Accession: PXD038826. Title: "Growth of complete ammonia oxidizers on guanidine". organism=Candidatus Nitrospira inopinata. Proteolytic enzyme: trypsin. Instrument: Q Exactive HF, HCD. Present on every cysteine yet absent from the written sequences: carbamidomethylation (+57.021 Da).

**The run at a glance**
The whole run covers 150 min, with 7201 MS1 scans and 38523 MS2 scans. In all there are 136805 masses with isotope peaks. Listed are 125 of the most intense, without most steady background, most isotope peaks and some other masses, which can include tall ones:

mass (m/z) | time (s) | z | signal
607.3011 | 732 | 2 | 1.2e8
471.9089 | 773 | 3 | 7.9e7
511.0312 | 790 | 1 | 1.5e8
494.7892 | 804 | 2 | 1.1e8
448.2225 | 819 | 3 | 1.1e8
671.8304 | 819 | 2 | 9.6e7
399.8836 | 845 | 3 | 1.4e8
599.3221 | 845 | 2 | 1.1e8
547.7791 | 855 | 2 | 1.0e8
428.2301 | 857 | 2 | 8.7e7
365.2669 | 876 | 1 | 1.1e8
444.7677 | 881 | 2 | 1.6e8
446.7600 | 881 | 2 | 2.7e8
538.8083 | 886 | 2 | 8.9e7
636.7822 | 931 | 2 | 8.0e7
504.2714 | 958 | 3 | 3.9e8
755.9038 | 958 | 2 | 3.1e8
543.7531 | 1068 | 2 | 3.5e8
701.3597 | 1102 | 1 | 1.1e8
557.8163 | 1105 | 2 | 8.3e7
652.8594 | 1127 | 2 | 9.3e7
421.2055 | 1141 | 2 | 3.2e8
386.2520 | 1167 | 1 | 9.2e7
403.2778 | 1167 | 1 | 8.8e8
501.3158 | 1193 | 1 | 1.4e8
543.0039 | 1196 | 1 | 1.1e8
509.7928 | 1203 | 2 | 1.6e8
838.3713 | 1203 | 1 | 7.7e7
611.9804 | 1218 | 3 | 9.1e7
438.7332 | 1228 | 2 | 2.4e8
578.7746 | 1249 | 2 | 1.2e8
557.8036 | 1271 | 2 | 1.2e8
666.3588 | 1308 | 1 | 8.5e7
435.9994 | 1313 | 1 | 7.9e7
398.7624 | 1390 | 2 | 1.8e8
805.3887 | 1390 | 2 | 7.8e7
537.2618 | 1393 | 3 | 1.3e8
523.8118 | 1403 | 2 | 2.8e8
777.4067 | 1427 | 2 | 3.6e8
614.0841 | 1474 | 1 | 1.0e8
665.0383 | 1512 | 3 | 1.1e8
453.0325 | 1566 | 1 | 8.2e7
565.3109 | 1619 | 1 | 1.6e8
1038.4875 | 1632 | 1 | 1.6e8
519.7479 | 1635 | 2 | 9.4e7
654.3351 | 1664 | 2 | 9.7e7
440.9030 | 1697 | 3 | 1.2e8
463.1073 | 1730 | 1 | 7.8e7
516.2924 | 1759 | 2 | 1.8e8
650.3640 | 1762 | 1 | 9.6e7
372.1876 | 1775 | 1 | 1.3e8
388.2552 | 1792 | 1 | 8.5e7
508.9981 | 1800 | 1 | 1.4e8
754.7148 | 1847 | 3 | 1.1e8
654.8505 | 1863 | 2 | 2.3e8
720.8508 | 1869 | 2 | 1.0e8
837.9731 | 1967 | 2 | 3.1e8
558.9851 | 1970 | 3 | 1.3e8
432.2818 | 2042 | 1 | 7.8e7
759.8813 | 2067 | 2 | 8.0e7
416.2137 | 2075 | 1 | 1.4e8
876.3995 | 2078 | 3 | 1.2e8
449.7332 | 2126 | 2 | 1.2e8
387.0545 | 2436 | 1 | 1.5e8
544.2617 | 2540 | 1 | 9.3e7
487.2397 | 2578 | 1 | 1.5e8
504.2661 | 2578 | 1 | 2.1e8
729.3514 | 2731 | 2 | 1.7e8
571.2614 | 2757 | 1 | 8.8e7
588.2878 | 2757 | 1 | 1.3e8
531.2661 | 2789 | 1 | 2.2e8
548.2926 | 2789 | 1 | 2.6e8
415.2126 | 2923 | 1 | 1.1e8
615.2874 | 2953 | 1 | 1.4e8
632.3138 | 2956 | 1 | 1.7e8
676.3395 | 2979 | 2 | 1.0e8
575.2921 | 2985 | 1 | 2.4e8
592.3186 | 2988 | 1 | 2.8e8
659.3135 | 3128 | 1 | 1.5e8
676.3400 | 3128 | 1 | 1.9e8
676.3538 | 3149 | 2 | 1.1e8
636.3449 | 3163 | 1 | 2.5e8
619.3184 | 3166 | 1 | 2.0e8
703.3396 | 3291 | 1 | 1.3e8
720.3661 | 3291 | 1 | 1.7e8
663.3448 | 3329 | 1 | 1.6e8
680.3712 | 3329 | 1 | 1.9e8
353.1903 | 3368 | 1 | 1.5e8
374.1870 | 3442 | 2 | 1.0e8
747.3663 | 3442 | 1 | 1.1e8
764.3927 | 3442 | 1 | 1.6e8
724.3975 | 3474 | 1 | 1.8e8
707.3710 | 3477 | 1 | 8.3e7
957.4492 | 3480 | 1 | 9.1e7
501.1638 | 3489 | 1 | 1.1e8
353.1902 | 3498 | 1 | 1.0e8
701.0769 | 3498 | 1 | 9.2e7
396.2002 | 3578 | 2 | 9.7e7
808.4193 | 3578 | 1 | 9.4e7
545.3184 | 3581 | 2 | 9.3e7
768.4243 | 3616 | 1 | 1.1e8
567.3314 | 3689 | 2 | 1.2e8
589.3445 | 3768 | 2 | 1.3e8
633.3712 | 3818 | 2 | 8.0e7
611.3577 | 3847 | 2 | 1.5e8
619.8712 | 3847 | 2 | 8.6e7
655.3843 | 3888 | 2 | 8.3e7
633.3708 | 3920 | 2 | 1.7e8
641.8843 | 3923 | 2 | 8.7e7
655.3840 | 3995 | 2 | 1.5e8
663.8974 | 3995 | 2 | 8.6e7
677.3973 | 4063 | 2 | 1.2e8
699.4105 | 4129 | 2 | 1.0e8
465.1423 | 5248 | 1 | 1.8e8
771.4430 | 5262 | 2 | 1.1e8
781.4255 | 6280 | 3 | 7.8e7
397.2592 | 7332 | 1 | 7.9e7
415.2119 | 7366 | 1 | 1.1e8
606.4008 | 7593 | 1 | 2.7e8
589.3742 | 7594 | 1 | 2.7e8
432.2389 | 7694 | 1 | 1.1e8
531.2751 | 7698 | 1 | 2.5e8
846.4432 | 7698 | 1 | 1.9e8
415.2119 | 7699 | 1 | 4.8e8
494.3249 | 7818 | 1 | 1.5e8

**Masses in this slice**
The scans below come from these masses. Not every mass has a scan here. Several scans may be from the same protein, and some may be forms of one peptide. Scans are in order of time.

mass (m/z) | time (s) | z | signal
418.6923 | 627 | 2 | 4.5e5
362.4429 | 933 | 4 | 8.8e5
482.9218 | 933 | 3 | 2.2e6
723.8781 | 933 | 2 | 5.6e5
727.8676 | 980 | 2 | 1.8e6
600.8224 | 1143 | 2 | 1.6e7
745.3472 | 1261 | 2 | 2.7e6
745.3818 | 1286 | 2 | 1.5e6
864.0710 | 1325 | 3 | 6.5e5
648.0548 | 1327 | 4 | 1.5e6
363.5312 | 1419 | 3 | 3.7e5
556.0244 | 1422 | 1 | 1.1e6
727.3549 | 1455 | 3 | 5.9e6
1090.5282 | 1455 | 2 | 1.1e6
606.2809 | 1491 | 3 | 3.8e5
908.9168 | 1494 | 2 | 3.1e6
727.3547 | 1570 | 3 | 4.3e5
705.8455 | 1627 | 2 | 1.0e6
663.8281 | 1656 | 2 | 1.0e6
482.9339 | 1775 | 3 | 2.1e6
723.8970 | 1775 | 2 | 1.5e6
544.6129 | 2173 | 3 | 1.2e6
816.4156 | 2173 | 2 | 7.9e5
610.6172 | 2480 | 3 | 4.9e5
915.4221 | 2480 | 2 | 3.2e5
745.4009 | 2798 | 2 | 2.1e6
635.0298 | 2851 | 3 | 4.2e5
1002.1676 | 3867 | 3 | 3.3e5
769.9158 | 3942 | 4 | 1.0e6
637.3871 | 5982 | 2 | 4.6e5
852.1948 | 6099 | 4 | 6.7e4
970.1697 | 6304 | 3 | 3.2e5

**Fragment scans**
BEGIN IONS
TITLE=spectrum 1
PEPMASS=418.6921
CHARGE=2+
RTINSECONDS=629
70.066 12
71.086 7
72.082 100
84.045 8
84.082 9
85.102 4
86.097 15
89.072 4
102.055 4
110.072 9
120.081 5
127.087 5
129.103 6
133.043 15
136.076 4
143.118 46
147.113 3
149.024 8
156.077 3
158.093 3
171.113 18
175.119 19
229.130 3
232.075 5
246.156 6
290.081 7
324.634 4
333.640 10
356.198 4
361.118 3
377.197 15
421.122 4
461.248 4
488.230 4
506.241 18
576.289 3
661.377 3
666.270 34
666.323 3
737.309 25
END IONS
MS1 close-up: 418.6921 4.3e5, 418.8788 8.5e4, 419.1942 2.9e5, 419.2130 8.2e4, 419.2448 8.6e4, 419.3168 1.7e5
Fragment ions: 175.119 (y1); 246.156 (y2); 377.197 (y3); 506.241 (y4); 666.270 (y5); 333.640 (y5 2+); 737.309 (y6); 171.113 (b2); 158.093 (y1-NH3); 229.130 (y2-NH3); 488.230 (y4-H2O); 324.634 (y5-H2O 2+); 143.118 (a2); 232.075 (internal AC); 290.081 (internal CE); 361.118 (internal ACE); 421.122 (internal CEM); 72.082 (imm. V); 84.045 (imm. E-H2O); 102.055 (imm. E); 133.043 (imm. C(cam))
Top candidate: VACEMAR
Confidence: 99%
From: Putative Universal stress protein (NITINOP_0543, A0A0S4KP26, Candidatus Nitrospira)

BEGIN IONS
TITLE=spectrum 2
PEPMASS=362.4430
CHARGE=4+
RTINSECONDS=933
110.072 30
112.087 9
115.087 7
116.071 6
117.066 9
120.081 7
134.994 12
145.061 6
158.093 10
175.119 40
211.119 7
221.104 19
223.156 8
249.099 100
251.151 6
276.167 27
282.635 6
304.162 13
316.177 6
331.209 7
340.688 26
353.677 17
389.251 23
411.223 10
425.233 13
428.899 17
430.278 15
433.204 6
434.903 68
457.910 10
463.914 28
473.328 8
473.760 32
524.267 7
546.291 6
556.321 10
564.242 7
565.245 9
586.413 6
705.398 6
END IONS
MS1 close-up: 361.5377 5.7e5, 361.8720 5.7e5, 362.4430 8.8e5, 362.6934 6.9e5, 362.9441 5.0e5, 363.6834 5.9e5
Fragment ions: 175.119 (y1); 304.162 (y2); 433.204 (y3); 546.291 (y4); 425.233 (y6 2+); 473.760 (y7 2+); 316.177 (y7 3+); 411.223 (y9 3+); 434.903 (y10 3+); 463.914 (y11 3+); 145.061 (b2); 158.093 (y1-NH3); 117.066 (a2); 112.087 (imm. R-NH3); 120.081 (imm. F)
Top candidate: GSAREPFRIEER
Confidence: 99%
From: phenylalanine--tRNA ligase (pheS, A0A0S4KSV1, Candidatus Nitrospira)

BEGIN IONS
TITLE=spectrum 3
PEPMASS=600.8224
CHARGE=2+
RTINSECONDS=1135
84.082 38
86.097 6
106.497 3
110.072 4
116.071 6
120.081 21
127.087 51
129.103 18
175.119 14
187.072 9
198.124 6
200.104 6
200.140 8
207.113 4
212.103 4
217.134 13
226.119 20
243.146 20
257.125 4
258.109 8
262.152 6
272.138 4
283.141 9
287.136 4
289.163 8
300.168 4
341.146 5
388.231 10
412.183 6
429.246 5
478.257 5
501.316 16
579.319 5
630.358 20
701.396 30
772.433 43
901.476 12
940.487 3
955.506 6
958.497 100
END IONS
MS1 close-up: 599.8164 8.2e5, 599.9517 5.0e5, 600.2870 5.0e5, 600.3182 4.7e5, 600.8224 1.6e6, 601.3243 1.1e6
Fragment ions: 175.119 (y1); 289.163 (y2); 388.231 (y3); 501.316 (y4); 630.358 (y5); 701.396 (y6); 772.433 (y7); 901.476 (y8); 958.497 (y9); 243.146 (b2); 300.168 (b3); 272.138 (y2-NH3); 940.487 (y9-H2O); 226.119 (b2-NH3); 283.141 (b3-NH3); 412.183 (b4-NH3); 187.072 (internal GE); 258.109 (internal GEA); 86.097 (imm. L/I)
Top candidate: AK(carb)GEAAELVNR
Confidence: 80%
Other possibilities: (carb)-AKGEAAELVNR, 10%
These differ only in where the modification sits.
From: Protein HflK (hflK, A0A0S4KTJ6, Candidatus Nitrospira)

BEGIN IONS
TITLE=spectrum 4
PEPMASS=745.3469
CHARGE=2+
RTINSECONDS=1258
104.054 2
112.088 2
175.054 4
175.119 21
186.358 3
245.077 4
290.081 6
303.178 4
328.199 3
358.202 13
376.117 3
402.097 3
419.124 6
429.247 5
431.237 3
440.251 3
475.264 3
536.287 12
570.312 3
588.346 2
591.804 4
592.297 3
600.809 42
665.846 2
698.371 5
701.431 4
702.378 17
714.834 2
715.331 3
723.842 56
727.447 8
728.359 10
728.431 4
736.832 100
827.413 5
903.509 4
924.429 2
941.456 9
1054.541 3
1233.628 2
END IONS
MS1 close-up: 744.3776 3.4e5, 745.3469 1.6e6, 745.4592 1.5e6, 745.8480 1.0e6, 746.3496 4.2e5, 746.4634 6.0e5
Fragment ions: 175.119 (y1); 303.178 (y2); 431.237 (y3); 358.202 (y5 2+); 536.287 (y8 2+); 600.809 (y9 2+); 175.054 (b1); 290.081 (b2); 419.124 (b3); 570.312 (y4-NH3); 698.371 (y5-NH3); 827.413 (y6-NH3); 941.456 (y7-NH3); 1054.541 (y8-NH3); 591.804 (y9-H2O 2+); 592.297 (y9-NH3 2+); 736.832 (prec-NH3 2+); 245.077 (internal DE); 104.054 (imm. M); 112.088 (imm. R-NH3)
Top candidate: (carb)-MDELNEQRQQR
Confidence: 90%
From: Lysine--tRNA ligase (lysU, A0A0S4KX03, Candidatus Nitrospira)

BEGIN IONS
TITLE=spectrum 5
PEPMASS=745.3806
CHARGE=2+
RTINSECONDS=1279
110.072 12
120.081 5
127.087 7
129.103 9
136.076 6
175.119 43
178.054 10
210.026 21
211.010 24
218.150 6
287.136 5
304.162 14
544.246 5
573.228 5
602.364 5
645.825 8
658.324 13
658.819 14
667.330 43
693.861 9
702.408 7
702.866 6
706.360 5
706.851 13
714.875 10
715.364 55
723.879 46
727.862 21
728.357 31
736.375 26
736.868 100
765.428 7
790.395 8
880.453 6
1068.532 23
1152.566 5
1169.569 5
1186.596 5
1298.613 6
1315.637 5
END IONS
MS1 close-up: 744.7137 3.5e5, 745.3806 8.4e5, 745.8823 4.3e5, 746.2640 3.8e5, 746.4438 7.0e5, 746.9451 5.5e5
Fragment ions: no ion series assigned
Top candidate: not identified

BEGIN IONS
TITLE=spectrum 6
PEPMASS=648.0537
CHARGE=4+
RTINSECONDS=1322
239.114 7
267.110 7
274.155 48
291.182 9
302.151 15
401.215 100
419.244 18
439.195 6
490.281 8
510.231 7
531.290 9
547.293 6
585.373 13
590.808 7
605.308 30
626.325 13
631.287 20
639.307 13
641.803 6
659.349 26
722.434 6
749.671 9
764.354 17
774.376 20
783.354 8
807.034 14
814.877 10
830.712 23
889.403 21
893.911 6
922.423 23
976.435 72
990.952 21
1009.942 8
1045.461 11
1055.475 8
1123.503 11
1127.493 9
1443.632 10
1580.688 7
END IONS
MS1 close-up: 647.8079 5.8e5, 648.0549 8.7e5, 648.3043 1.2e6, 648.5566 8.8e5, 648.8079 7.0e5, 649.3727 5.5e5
Fragment ions: 401.215 (y3); 641.803 (y10 2+); 764.354 (y13 2+); 814.877 (y14 2+); 893.911 (y16 2+); 922.423 (y17 2+); 990.952 (y18 2+); 1055.475 (y19 2+); 749.671 (y20 3+); 783.354 (y21 3+); 807.034 (y22 3+); 830.712 (y23 3+); 439.195 (internal ATHE)
Top candidate: VAATHEHGGTTGSTGWGYRFDPER
Confidence: 99%
From: phenylalanine--tRNA ligase (pheS, A0A0S4KSV1, Candidatus Nitrospira)

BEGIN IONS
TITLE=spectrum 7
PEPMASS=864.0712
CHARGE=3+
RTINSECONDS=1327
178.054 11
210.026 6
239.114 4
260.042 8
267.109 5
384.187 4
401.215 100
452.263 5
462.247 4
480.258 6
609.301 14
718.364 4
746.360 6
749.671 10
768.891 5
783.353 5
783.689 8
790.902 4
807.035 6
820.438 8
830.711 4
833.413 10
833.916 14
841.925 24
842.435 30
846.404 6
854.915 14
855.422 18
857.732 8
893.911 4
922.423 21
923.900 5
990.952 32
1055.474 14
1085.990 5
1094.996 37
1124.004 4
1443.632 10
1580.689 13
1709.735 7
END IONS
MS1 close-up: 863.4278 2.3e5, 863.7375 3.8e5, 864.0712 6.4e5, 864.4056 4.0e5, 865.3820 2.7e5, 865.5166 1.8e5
Fragment ions: 401.215 (y3); 893.911 (y16 2+); 922.423 (y17 2+); 990.952 (y18 2+); 1055.474 (y19 2+); 1124.004 (y20 2+); 783.353 (y21 3+); 807.035 (y22 3+); 830.711 (y23 3+); 480.258 (b5); 609.301 (b6); 746.360 (b7); 1094.996 (b21 2+); 384.187 (y3-NH3); 462.247 (b5-H2O); 1085.990 (b21-H2O 2+); 452.263 (a5); 718.364 (a7); 857.732 (prec-H2O 3+); 239.114 (internal TH); 267.109 (internal HE); 783.689 (y21 3+ M+1)
Top candidate: VAATHEHGGTTGSTGWGYRFDPER picked at isotope +1
Confidence: 90%
From: phenylalanine--tRNA ligase (pheS, A0A0S4KSV1, Candidatus Nitrospira)

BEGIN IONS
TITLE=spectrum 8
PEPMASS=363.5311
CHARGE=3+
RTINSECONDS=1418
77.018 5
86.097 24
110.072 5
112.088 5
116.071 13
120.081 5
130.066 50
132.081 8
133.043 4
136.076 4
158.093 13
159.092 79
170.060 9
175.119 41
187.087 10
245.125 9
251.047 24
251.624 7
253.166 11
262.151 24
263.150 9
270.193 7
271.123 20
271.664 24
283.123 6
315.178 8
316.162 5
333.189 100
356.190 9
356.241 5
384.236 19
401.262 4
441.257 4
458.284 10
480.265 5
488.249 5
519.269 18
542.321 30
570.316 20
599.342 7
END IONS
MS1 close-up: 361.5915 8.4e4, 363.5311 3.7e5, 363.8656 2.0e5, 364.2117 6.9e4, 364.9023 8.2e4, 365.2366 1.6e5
Fragment ions: 175.119 (y1); 262.151 (y2); 333.189 (y3); 519.269 (y4); 488.249 (y7 2+); 270.193 (b2); 384.236 (b3); 570.316 (b4); 158.093 (y1-NH3); 245.125 (y2-NH3); 315.178 (y3-H2O); 316.162 (y3-NH3); 251.624 (y4-NH3 2+); 253.166 (b2-NH3); 356.241 (a3); 542.321 (a4); 86.097 (imm. L/I); 112.088 (imm. R-NH3); 159.092 (imm. W)
Top candidate: LRNWWASR
Confidence: 99%
From: Uncharacterized protein (NITINOP_1862, A0A0S4KYS0, Candidatus Nitrospira)

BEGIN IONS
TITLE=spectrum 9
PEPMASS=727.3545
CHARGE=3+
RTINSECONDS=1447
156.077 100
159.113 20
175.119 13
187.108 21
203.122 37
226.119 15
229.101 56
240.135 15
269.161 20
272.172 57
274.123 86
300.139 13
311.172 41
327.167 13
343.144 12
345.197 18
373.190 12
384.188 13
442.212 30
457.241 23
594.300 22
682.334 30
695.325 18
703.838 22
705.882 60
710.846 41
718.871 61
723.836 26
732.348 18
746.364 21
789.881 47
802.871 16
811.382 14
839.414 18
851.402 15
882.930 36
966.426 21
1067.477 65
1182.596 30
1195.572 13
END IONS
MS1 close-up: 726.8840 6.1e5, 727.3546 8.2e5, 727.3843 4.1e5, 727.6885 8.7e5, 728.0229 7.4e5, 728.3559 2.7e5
Fragment ions: no ion series assigned
Top candidate: no reliable match

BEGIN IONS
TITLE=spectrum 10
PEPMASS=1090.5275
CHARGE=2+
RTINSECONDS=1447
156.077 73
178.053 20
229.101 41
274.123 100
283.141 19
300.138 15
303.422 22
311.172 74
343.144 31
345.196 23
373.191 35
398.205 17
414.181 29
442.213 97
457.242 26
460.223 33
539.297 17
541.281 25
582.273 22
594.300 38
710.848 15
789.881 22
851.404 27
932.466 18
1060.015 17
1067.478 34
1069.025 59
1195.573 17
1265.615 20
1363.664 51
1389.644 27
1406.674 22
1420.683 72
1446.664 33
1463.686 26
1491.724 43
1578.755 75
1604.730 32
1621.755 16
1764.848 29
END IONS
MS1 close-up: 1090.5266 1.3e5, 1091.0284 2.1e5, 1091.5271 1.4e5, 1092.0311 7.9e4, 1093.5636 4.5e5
Fragment ions: no ion series assigned
Top candidate: no peptide assigned

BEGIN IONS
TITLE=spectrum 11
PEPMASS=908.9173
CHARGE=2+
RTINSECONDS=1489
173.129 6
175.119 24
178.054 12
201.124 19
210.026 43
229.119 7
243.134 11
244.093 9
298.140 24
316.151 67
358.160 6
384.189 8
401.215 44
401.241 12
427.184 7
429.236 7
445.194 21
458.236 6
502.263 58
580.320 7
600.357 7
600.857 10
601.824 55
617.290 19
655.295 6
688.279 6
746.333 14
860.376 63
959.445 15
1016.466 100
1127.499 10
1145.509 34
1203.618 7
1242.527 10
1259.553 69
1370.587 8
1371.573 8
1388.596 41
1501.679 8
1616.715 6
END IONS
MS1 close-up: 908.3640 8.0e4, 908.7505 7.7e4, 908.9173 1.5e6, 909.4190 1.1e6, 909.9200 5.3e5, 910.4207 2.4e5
Fragment ions: 175.119 (y1); 401.215 (y3); 502.263 (y4); 617.290 (y5); 746.333 (y6); 860.376 (y7); 959.445 (y8); 1016.466 (y9); 1145.509 (y10); 1259.553 (y11); 1388.596 (y12); 1501.679 (y13); 1616.715 (y14); 201.124 (b2); 316.151 (b3); 429.236 (b4); 384.189 (y3-NH3); 1127.499 (y10-H2O); 1242.527 (y11-NH3); 1370.587 (y12-H2O); 1371.573 (y12-NH3); 298.140 (b3-H2O); 655.295 (b6-NH3); 173.129 (a2); 401.241 (a4); 229.119 (internal DL); 243.134 (internal LE); 244.093 (internal EN); 358.160 (internal DLE); 445.194 (internal SDLE)
Top candidate: ISDLENEGVNEDTPER
Confidence: 99%
From: Protein GrpE (grpE, A0A0S4KVW2, Candidatus Nitrospira)

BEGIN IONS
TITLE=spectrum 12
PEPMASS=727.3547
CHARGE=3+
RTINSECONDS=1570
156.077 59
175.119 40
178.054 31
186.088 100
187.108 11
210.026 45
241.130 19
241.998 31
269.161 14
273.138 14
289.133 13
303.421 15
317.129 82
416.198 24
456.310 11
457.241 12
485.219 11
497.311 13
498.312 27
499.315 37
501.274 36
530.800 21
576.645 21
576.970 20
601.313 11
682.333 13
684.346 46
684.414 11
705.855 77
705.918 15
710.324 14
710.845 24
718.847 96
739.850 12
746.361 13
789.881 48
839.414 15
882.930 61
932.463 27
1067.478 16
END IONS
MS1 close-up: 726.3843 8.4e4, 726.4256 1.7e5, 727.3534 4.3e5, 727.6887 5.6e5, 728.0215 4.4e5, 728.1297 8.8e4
Fragment ions: 156.077 (y1); 269.161 (y2); 457.241 (y4); 1067.478 (y9); 682.333 (y12 2+); 710.845 (y13 2+); 746.361 (y14 2+); 789.881 (y15 2+); 839.414 (y16 2+); 882.930 (y17 2+); 932.463 (y18 2+); 186.088 (b2); 317.129 (b3); 416.198 (b4); 485.219 (b5-H2O); 289.133 (a3); 187.108 (internal VS)
Top candidate: (carb)-AAMVSVSAGPAKTDEQHSTIH
Confidence: 80%
From: Protein GrpE (grpE, A0A0S4KVW2, Candidatus Nitrospira), if the peptide is right

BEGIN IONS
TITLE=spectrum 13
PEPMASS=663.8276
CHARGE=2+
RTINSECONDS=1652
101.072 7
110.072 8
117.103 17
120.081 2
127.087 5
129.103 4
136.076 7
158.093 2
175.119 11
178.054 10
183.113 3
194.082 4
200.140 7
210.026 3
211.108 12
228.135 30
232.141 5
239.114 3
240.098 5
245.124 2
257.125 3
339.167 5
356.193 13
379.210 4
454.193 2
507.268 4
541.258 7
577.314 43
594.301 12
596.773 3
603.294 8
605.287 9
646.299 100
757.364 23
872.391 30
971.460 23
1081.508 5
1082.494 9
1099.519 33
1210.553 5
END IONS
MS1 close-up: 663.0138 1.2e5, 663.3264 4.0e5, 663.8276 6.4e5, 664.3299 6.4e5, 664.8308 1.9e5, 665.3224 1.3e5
Fragment ions: 175.119 (y1); 232.141 (y2); 379.210 (y3); 507.268 (y4); 594.301 (y5); 757.364 (y6); 872.391 (y7); 971.460 (y8); 1099.519 (y9); 228.135 (b2); 356.193 (b3); 158.093 (y1-NH3); 1081.508 (y9-H2O); 1082.494 (y9-NH3); 541.258 (y9-H2O 2+); 1210.553 (y10-NH3); 605.287 (y10-H2O 2+); 211.108 (b2-NH3); 339.167 (b3-NH3); 200.140 (a2); 257.125 (internal QQ); 101.072 (imm. Q); 120.081 (imm. F); 136.076 (imm. Y)
Top candidate: VQQVDYSQFGR
Confidence: 99%
From: Uncharacterized protein (NITINOP_1862, A0A0S4KYS0, Candidatus Nitrospira)

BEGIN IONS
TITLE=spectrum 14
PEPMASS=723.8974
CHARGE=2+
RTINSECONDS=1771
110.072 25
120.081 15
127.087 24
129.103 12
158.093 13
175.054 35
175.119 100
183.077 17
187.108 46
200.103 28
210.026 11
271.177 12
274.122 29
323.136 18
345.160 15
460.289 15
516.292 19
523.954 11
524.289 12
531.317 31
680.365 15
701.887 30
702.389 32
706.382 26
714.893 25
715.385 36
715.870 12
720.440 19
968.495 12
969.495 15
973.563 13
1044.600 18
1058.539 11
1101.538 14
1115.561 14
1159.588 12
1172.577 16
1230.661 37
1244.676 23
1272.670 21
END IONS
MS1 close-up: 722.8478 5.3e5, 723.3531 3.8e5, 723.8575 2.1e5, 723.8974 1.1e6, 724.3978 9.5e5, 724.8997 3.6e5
Fragment ions: 175.119 (y1); 460.289 (y4); 720.440 (y6); 531.317 (y9 2+); 200.103 (b2); 1058.539 (b10); 1159.588 (b11); 1272.670 (b12); 158.093 (y1-NH3); 271.177 (y2-NH3); 973.563 (y8-NH3); 1044.600 (y9-NH3); 1230.661 (y11-NH3); 183.077 (b2-NH3); 969.495 (b9-H2O); 1244.676 (a12); 714.893 (prec-H2O 2+); 715.385 (prec-NH3 2+); 120.081 (imm. F)
Top candidate: AQGEANRFLATLR
Confidence: 99%
From: Protein HflK (hflK, A0A0S4KTJ6, Candidatus Nitrospira)

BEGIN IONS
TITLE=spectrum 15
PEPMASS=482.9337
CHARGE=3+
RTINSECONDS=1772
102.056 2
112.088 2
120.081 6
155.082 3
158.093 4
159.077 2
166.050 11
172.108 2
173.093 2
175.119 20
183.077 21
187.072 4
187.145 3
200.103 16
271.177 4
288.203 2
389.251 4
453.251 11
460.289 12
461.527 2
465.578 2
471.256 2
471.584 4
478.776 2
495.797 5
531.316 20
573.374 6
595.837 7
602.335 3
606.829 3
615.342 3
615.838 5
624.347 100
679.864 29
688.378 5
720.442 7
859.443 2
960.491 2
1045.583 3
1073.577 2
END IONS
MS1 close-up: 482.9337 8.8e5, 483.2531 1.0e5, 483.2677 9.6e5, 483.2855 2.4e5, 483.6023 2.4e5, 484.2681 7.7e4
The same neutral mass as scan 14, at another charge and at about the same time. Recurring here: that scan's b2, y1, y4, y6 and y9 2+.
Fragment ions: 175.119 (y1); 288.203 (y2); 389.251 (y3); 460.289 (y4); 573.374 (y5); 720.442 (y6); 495.797 (y8 2+); 531.316 (y9 2+); 595.837 (y10 2+); 624.347 (y11 2+); 688.378 (y12 2+); 200.103 (b2); 158.093 (y1-NH3); 271.177 (y2-NH3); 615.342 (y11-H2O 2+); 615.838 (y11-NH3 2+); 679.864 (y12-NH3 2+); 183.077 (b2-NH3); 172.108 (a2); 155.082 (internal AT-H2O); 159.077 (internal GE-CO); 173.093 (internal AT); 187.072 (internal GE); 102.056 (imm. E); 112.088 (imm. R-NH3); 120.081 (imm. F)
Top candidate: AQGEANRFLATLR
Confidence: 99%
From: Protein HflK (hflK, A0A0S4KTJ6, Candidatus Nitrospira)

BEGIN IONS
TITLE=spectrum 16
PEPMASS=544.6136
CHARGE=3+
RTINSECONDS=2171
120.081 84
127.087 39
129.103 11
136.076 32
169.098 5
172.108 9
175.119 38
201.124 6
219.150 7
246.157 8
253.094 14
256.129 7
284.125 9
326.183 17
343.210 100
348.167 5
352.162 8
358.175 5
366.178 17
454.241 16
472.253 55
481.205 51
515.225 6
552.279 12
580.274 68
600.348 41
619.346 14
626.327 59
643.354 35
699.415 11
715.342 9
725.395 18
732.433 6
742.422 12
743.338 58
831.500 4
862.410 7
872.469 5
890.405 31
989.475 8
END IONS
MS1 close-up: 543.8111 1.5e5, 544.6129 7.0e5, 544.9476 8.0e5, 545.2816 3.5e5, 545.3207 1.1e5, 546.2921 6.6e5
Fragment ions: 175.119 (y1); 246.157 (y2); 343.210 (y3); 172.108 (y3 2+); 472.253 (y4); 643.354 (y5); 742.422 (y6); 366.178 (b3); 481.205 (b4); 580.274 (b5); 743.338 (b6); 890.405 (b7); 989.475 (b8); 326.183 (y3-NH3); 454.241 (y4-H2O); 626.327 (y5-NH3); 725.395 (y6-NH3); 872.469 (y7-NH3); 348.167 (b3-H2O); 201.124 (a2); 552.279 (a5); 715.342 (a6); 862.410 (a7); 169.098 (internal PA); 253.094 (internal HD); 352.162 (internal HDV); 515.225 (internal HDVY); 120.081 (imm. F); 136.076 (imm. Y)
Top candidate: DIHDVYFVK(carb)EPAR
Confidence: 90%
From: phenylalanine--tRNA ligase (pheS, A0A0S4KSV1, Candidatus Nitrospira)

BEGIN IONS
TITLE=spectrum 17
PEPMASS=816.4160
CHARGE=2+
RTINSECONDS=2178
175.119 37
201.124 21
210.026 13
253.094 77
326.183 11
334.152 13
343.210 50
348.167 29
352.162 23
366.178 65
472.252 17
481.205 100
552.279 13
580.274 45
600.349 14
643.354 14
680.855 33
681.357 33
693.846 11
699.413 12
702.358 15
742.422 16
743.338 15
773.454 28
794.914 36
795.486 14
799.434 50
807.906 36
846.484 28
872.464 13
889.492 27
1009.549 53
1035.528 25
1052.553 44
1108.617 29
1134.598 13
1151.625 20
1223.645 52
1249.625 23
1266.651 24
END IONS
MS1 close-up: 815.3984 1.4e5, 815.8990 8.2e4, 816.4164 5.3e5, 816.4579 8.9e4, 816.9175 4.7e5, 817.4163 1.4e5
The same neutral mass as scan 16, at another charge and at about the same time. Shared peaks include that scan's b4, b5, b6, y1, y3, y4, y5 and y6.
Fragment ions: 175.119 (y1); 343.210 (y3); 472.252 (y4); 643.354 (y5); 742.422 (y6); 889.492 (y7); 1052.553 (y8); 1151.625 (y9); 1266.651 (y10); 702.358 (y11 2+); 366.178 (b3); 481.205 (b4); 580.274 (b5); 743.338 (b6); 693.846 (b11 2+); 326.183 (y3-NH3); 872.464 (y7-NH3); 1035.528 (y8-NH3); 1134.598 (y9-NH3); 1249.625 (y10-NH3); 348.167 (b3-H2O); 201.124 (a2); 552.279 (a5); 807.906 (prec-NH3 2+); 253.094 (internal HD); 352.162 (internal HDV)
Top candidate: DIHDVYFVK(carb)EPAR
Confidence: 85%
From: phenylalanine--tRNA ligase (pheS, A0A0S4KSV1, Candidatus Nitrospira)

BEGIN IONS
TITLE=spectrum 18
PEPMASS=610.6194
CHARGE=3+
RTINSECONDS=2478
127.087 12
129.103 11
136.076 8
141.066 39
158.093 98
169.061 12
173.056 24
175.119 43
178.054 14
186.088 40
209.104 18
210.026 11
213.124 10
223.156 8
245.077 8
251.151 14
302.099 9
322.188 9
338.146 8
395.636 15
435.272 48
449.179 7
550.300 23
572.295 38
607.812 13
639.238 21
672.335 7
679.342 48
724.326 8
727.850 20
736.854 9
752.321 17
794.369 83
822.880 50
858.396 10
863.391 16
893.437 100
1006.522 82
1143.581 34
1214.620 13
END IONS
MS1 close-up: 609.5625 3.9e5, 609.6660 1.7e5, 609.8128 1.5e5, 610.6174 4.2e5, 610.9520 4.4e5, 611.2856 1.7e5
Fragment ions: 175.119 (y1); 435.272 (y3); 550.300 (y4); 679.342 (y5); 794.369 (y6); 893.437 (y7); 1006.522 (y8); 1143.581 (y9); 572.295 (y9 2+); 1214.620 (y10); 607.812 (y10 2+); 672.335 (y11 2+); 736.854 (y12 2+); 822.880 (y14 2+); 858.396 (y15 2+); 186.088 (b2); 727.850 (y12-H2O 2+); 169.061 (b2-NH3); 158.093 (a2); 173.056 (internal GD); 209.104 (internal AH); 223.156 (internal HL-CO); 245.077 (internal DE); 251.151 (internal HL); 302.099 (internal GDE); 322.188 (internal AHL); 338.146 (internal EAH)
Top candidate: NAGDEEAHLVDEDFLR
Confidence: 99%
From: Lysine--tRNA ligase (lysU, A0A0S4KX03, Candidatus Nitrospira)

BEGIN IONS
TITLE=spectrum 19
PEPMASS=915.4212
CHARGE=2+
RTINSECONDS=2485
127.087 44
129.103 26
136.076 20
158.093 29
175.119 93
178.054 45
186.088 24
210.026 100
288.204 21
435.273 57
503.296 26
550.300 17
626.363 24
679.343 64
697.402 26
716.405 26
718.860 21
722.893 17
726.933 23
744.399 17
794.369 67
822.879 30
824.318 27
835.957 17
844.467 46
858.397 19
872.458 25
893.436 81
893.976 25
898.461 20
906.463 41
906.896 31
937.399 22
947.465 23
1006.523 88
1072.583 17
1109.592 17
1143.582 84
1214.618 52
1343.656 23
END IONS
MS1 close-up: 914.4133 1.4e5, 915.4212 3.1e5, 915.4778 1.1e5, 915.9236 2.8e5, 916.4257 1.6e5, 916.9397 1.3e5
Same neutral mass as scan 18, in a different charge state and at about the same time. The peaks in common include scan 18's y5, y6, y7, y8, y9, y10, y14 2+ and y15 2+.
Fragment ions: 175.119 (y1); 288.204 (y2); 435.273 (y3); 550.300 (y4); 679.343 (y5); 794.369 (y6); 893.436 (y7); 1006.523 (y8); 1143.582 (y9); 1214.618 (y10); 1343.656 (y11); 822.879 (y14 2+); 858.397 (y15 2+); 186.088 (b2); 824.318 (b8); 937.399 (b9); 158.093 (a2)
Top candidate: NAGDEEAHLVDEDFLR
Confidence: 99%
From: Lysine--tRNA ligase (lysU, A0A0S4KX03, Candidatus Nitrospira)

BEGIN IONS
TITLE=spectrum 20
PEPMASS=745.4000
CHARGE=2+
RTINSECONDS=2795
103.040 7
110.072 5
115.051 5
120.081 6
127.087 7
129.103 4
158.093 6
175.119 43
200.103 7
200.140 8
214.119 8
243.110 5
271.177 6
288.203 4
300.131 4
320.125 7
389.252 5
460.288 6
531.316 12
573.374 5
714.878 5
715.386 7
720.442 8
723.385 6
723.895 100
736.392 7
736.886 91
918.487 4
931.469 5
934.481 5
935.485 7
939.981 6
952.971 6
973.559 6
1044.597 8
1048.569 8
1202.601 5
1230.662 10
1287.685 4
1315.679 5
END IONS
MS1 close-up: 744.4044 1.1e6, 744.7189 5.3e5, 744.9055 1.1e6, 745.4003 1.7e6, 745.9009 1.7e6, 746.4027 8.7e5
Against scan 14, this peptide measures about 43.01 Da heavier. The peaks in common include scan 14's y1, y4, y6 and y9 2+. Moved by the same mass: scan 14's b2 to 243.110, b11 to 1202.601, b12 to 1315.679.
Fragment ions: 175.119 (y1); 288.203 (y2); 389.252 (y3); 460.288 (y4); 573.374 (y5); 720.442 (y6); 531.316 (y9 2+); 115.051 (b1); 243.110 (b2); 300.131 (b3); 1202.601 (b11); 1315.679 (b12); 158.093 (y1-NH3); 271.177 (y2-NH3); 973.559 (y8-NH3); 1044.597 (y9-NH3); 1230.662 (y11-NH3); 1287.685 (a12); 736.392 (prec-H2O 2+); 736.886 (prec-NH3 2+); 120.081 (imm. F)
Top candidate: (carb)-AQGEANRFLATLR
Confidence: 90%
From: Protein HflK (hflK, A0A0S4KTJ6, Candidatus Nitrospira)

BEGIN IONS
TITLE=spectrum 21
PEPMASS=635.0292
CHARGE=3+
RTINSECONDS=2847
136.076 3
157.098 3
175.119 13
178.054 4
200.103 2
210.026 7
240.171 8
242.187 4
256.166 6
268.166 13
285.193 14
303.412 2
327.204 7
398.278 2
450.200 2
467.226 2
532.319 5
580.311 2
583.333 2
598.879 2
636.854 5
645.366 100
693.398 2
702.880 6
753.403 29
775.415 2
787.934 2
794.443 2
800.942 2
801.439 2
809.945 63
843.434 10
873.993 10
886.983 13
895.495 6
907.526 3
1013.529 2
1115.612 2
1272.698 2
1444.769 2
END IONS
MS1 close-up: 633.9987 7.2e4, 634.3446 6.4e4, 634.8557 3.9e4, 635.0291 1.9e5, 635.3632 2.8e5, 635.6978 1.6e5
Fragment ions: 175.119 (y1); 467.226 (y3); 580.311 (y4); 693.398 (y5); 794.443 (y6); 907.526 (y7); 532.319 (y8 2+); 645.366 (y10 2+); 702.880 (y11 2+); 753.403 (y12 2+); 809.945 (y13 2+); 895.495 (y14 2+); 285.193 (b2); 398.278 (b3); 450.200 (y3-NH3); 1272.698 (y10-NH3); 636.854 (y10-NH3 2+); 800.942 (y13-H2O 2+); 801.439 (y13-NH3 2+); 886.983 (y14-NH3 2+); 268.166 (b2-NH3); 136.076 (imm. Y)
Top candidate: IK(carb)ITDPERLTLLYER
Confidence: 60%
Other possibilities: (carb)-IKITDPERLTLLYER, 25%
These differ only in where the modification sits.
From: Uncharacterized protein (NITINOP_3228, A0A0S4KYC2, Candidatus Nitrospira)

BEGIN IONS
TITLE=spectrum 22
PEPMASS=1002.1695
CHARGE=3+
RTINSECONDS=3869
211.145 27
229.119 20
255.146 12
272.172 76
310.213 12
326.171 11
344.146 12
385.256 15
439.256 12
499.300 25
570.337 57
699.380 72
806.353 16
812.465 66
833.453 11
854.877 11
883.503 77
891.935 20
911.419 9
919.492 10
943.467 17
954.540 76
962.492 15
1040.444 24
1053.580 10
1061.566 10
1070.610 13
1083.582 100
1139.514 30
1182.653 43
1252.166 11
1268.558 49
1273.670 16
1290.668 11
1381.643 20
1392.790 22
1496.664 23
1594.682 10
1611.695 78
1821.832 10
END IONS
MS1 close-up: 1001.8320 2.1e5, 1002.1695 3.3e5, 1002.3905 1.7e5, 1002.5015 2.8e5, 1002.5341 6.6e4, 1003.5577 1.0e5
Fragment ions: 272.172 (y2); 385.256 (y3); 499.300 (y4); 570.337 (y5); 699.380 (y6); 812.465 (y7); 883.503 (y8); 954.540 (y9); 1083.582 (y10); 1182.653 (y11); 1392.790 (y13); 1040.444 (b8); 1139.514 (b9); 1268.558 (b10); 1381.643 (b11); 1496.664 (b12); 1611.695 (b13); 806.353 (b13 2+); 854.877 (b14 2+); 1821.832 (b15); 911.419 (b15 2+); 255.146 (y2-NH3); 1594.682 (b13-NH3); 211.145 (internal PL); 229.119 (internal VE); 310.213 (internal PLV); 326.171 (internal DPL); 344.146 (internal DVE); 439.256 (internal PLVE)
Top candidate: TNFQDRYDVEIDDPLVEAALEANIPR picked at isotope +1
Confidence: 99%
From: Uncharacterized protein (NITINOP_3228, A0A0S4KYC2, Candidatus Nitrospira)

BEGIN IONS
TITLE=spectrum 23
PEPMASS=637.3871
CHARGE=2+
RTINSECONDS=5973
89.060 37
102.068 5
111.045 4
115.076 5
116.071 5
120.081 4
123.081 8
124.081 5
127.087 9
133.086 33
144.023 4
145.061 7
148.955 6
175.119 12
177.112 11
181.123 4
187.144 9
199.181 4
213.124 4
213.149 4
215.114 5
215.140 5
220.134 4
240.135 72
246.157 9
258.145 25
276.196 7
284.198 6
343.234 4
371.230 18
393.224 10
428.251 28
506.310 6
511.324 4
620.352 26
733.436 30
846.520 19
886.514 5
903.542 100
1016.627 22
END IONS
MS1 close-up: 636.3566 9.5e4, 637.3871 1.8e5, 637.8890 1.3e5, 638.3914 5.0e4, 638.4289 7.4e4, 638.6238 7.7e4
Fragment ions: 175.119 (y1); 246.157 (y2); 393.224 (y3); 506.310 (y4); 620.352 (y5); 733.436 (y6); 846.520 (y7); 903.542 (y8); 1016.627 (y9); 145.061 (b1); 258.145 (b2); 371.230 (b3); 428.251 (b4); 886.514 (y8-NH3); 240.135 (b2-H2O); 343.234 (a3); 284.198 (internal LLG); 120.081 (imm. F)
Top candidate: (carb)-TLLGLLNLFAR
Confidence: 90%
From: phenylalanine--tRNA ligase (pheS, A0A0S4KSV1, Candidatus Nitrospira)

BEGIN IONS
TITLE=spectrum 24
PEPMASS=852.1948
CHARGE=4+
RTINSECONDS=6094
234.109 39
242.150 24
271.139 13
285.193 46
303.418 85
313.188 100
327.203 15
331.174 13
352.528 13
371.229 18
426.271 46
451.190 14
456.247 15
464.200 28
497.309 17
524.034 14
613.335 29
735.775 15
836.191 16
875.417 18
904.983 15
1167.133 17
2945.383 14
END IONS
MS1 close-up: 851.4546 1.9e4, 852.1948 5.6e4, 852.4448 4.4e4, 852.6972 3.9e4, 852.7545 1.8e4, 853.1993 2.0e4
Fragment ions: no ion series assigned
Top candidate: unidentified

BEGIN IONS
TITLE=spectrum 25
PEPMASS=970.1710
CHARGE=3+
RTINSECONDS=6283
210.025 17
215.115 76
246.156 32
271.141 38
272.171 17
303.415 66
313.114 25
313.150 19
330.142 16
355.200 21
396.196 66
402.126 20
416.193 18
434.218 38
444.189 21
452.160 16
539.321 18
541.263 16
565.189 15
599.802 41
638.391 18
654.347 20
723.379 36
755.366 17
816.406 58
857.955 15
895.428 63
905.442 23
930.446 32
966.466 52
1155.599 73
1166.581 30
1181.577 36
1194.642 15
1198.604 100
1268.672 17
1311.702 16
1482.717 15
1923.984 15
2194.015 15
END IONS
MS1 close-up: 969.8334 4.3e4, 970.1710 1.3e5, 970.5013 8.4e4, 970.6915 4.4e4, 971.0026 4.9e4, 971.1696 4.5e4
Fragment ions: no ion series assigned
Top candidate: unidentified

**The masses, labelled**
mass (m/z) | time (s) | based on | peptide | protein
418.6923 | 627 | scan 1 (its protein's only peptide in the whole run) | VACEMAR | Putative Universal stress protein (A0A0S4KP26) (rests on one peptide)
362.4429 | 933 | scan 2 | GSAREPFRIEER | pheS
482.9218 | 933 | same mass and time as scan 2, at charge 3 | GSAREPFRIEER | pheS
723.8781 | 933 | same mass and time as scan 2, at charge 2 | GSAREPFRIEER | pheS
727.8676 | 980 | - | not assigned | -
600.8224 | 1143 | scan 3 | AK(carb)GEAAELVNR (site uncertain) | hflK
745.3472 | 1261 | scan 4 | (carb)-MDELNEQRQQR | lysU
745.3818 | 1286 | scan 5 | not assigned | -
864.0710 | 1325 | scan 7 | VAATHEHGGTTGSTGWGYRFDPER picked at isotope +1 | pheS
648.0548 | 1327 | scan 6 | VAATHEHGGTTGSTGWGYRFDPER | pheS
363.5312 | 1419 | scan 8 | LRNWWASR | Uncharacterized protein (A0A0S4KYS0)
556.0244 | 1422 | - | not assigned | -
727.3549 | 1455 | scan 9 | not assigned | -
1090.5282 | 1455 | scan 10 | not assigned | -
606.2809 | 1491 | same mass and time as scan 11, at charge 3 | ISDLENEGVNEDTPER | grpE
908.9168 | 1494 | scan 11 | ISDLENEGVNEDTPER | grpE
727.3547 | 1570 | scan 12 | (carb)-AAMVSVSAGPAKTDEQHSTIH (uncertain) | grpE, if the peptide is right
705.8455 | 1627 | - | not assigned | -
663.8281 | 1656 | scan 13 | VQQVDYSQFGR | Uncharacterized protein (A0A0S4KYS0)
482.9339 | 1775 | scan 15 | AQGEANRFLATLR | hflK
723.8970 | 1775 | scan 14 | AQGEANRFLATLR | hflK
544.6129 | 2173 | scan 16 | DIHDVYFVK(carb)EPAR | pheS
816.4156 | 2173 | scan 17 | DIHDVYFVK(carb)EPAR | pheS
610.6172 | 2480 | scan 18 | NAGDEEAHLVDEDFLR | lysU
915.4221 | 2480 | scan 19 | NAGDEEAHLVDEDFLR | lysU
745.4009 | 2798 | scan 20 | (carb)-AQGEANRFLATLR | hflK
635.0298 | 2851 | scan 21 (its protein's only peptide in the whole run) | IK(carb)ITDPERLTLLYER (site uncertain) | Uncharacterized protein (A0A0S4KYC2) (rests on one peptide)
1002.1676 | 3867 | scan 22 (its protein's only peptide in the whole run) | TNFQDRYDVEIDDPLVEAALEANIPR picked at isotope +1 | Uncharacterized protein (A0A0S4KYC2) (rests on one peptide)
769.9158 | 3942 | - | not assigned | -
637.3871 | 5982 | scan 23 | (carb)-TLLGLLNLFAR | pheS
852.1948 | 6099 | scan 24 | not assigned | -
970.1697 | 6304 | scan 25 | not assigned | -

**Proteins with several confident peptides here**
- Scans 2, 6, 7, 16, 17 and 23: 4 peptides of phenylalanine--tRNA ligase (pheS, A0A0S4KSV1, Candidatus Nitrospira). These scans cover residues 186-197, 306-318, 330-353 and 417-427 of its 521 residues.
- Scans 3, 14, 15 and 20: 2 peptides of Protein HflK (hflK, A0A0S4KTJ6, Candidatus Nitrospira). These scans cover residues 257-267 and 279-291 of its 352 residues.
- Scans 4, 18 and 19: 2 peptides of Lysine--tRNA ligase (lysU, A0A0S4KX03, Candidatus Nitrospira). These scans cover residues 1-11 and 436-451 of its 495 residues.
- Scans 8 and 13: 2 peptides of Uncharacterized protein (NITINOP_1862, A0A0S4KYS0, Candidatus Nitrospira). These scans cover residues 140-150 and 175-182 of its 184 residues.
- Scans 21 and 22: 2 peptides of Uncharacterized protein (NITINOP_3228, A0A0S4KYC2, Candidatus Nitrospira). These scans cover residues 12-26 and 54-79 of its 102 residues.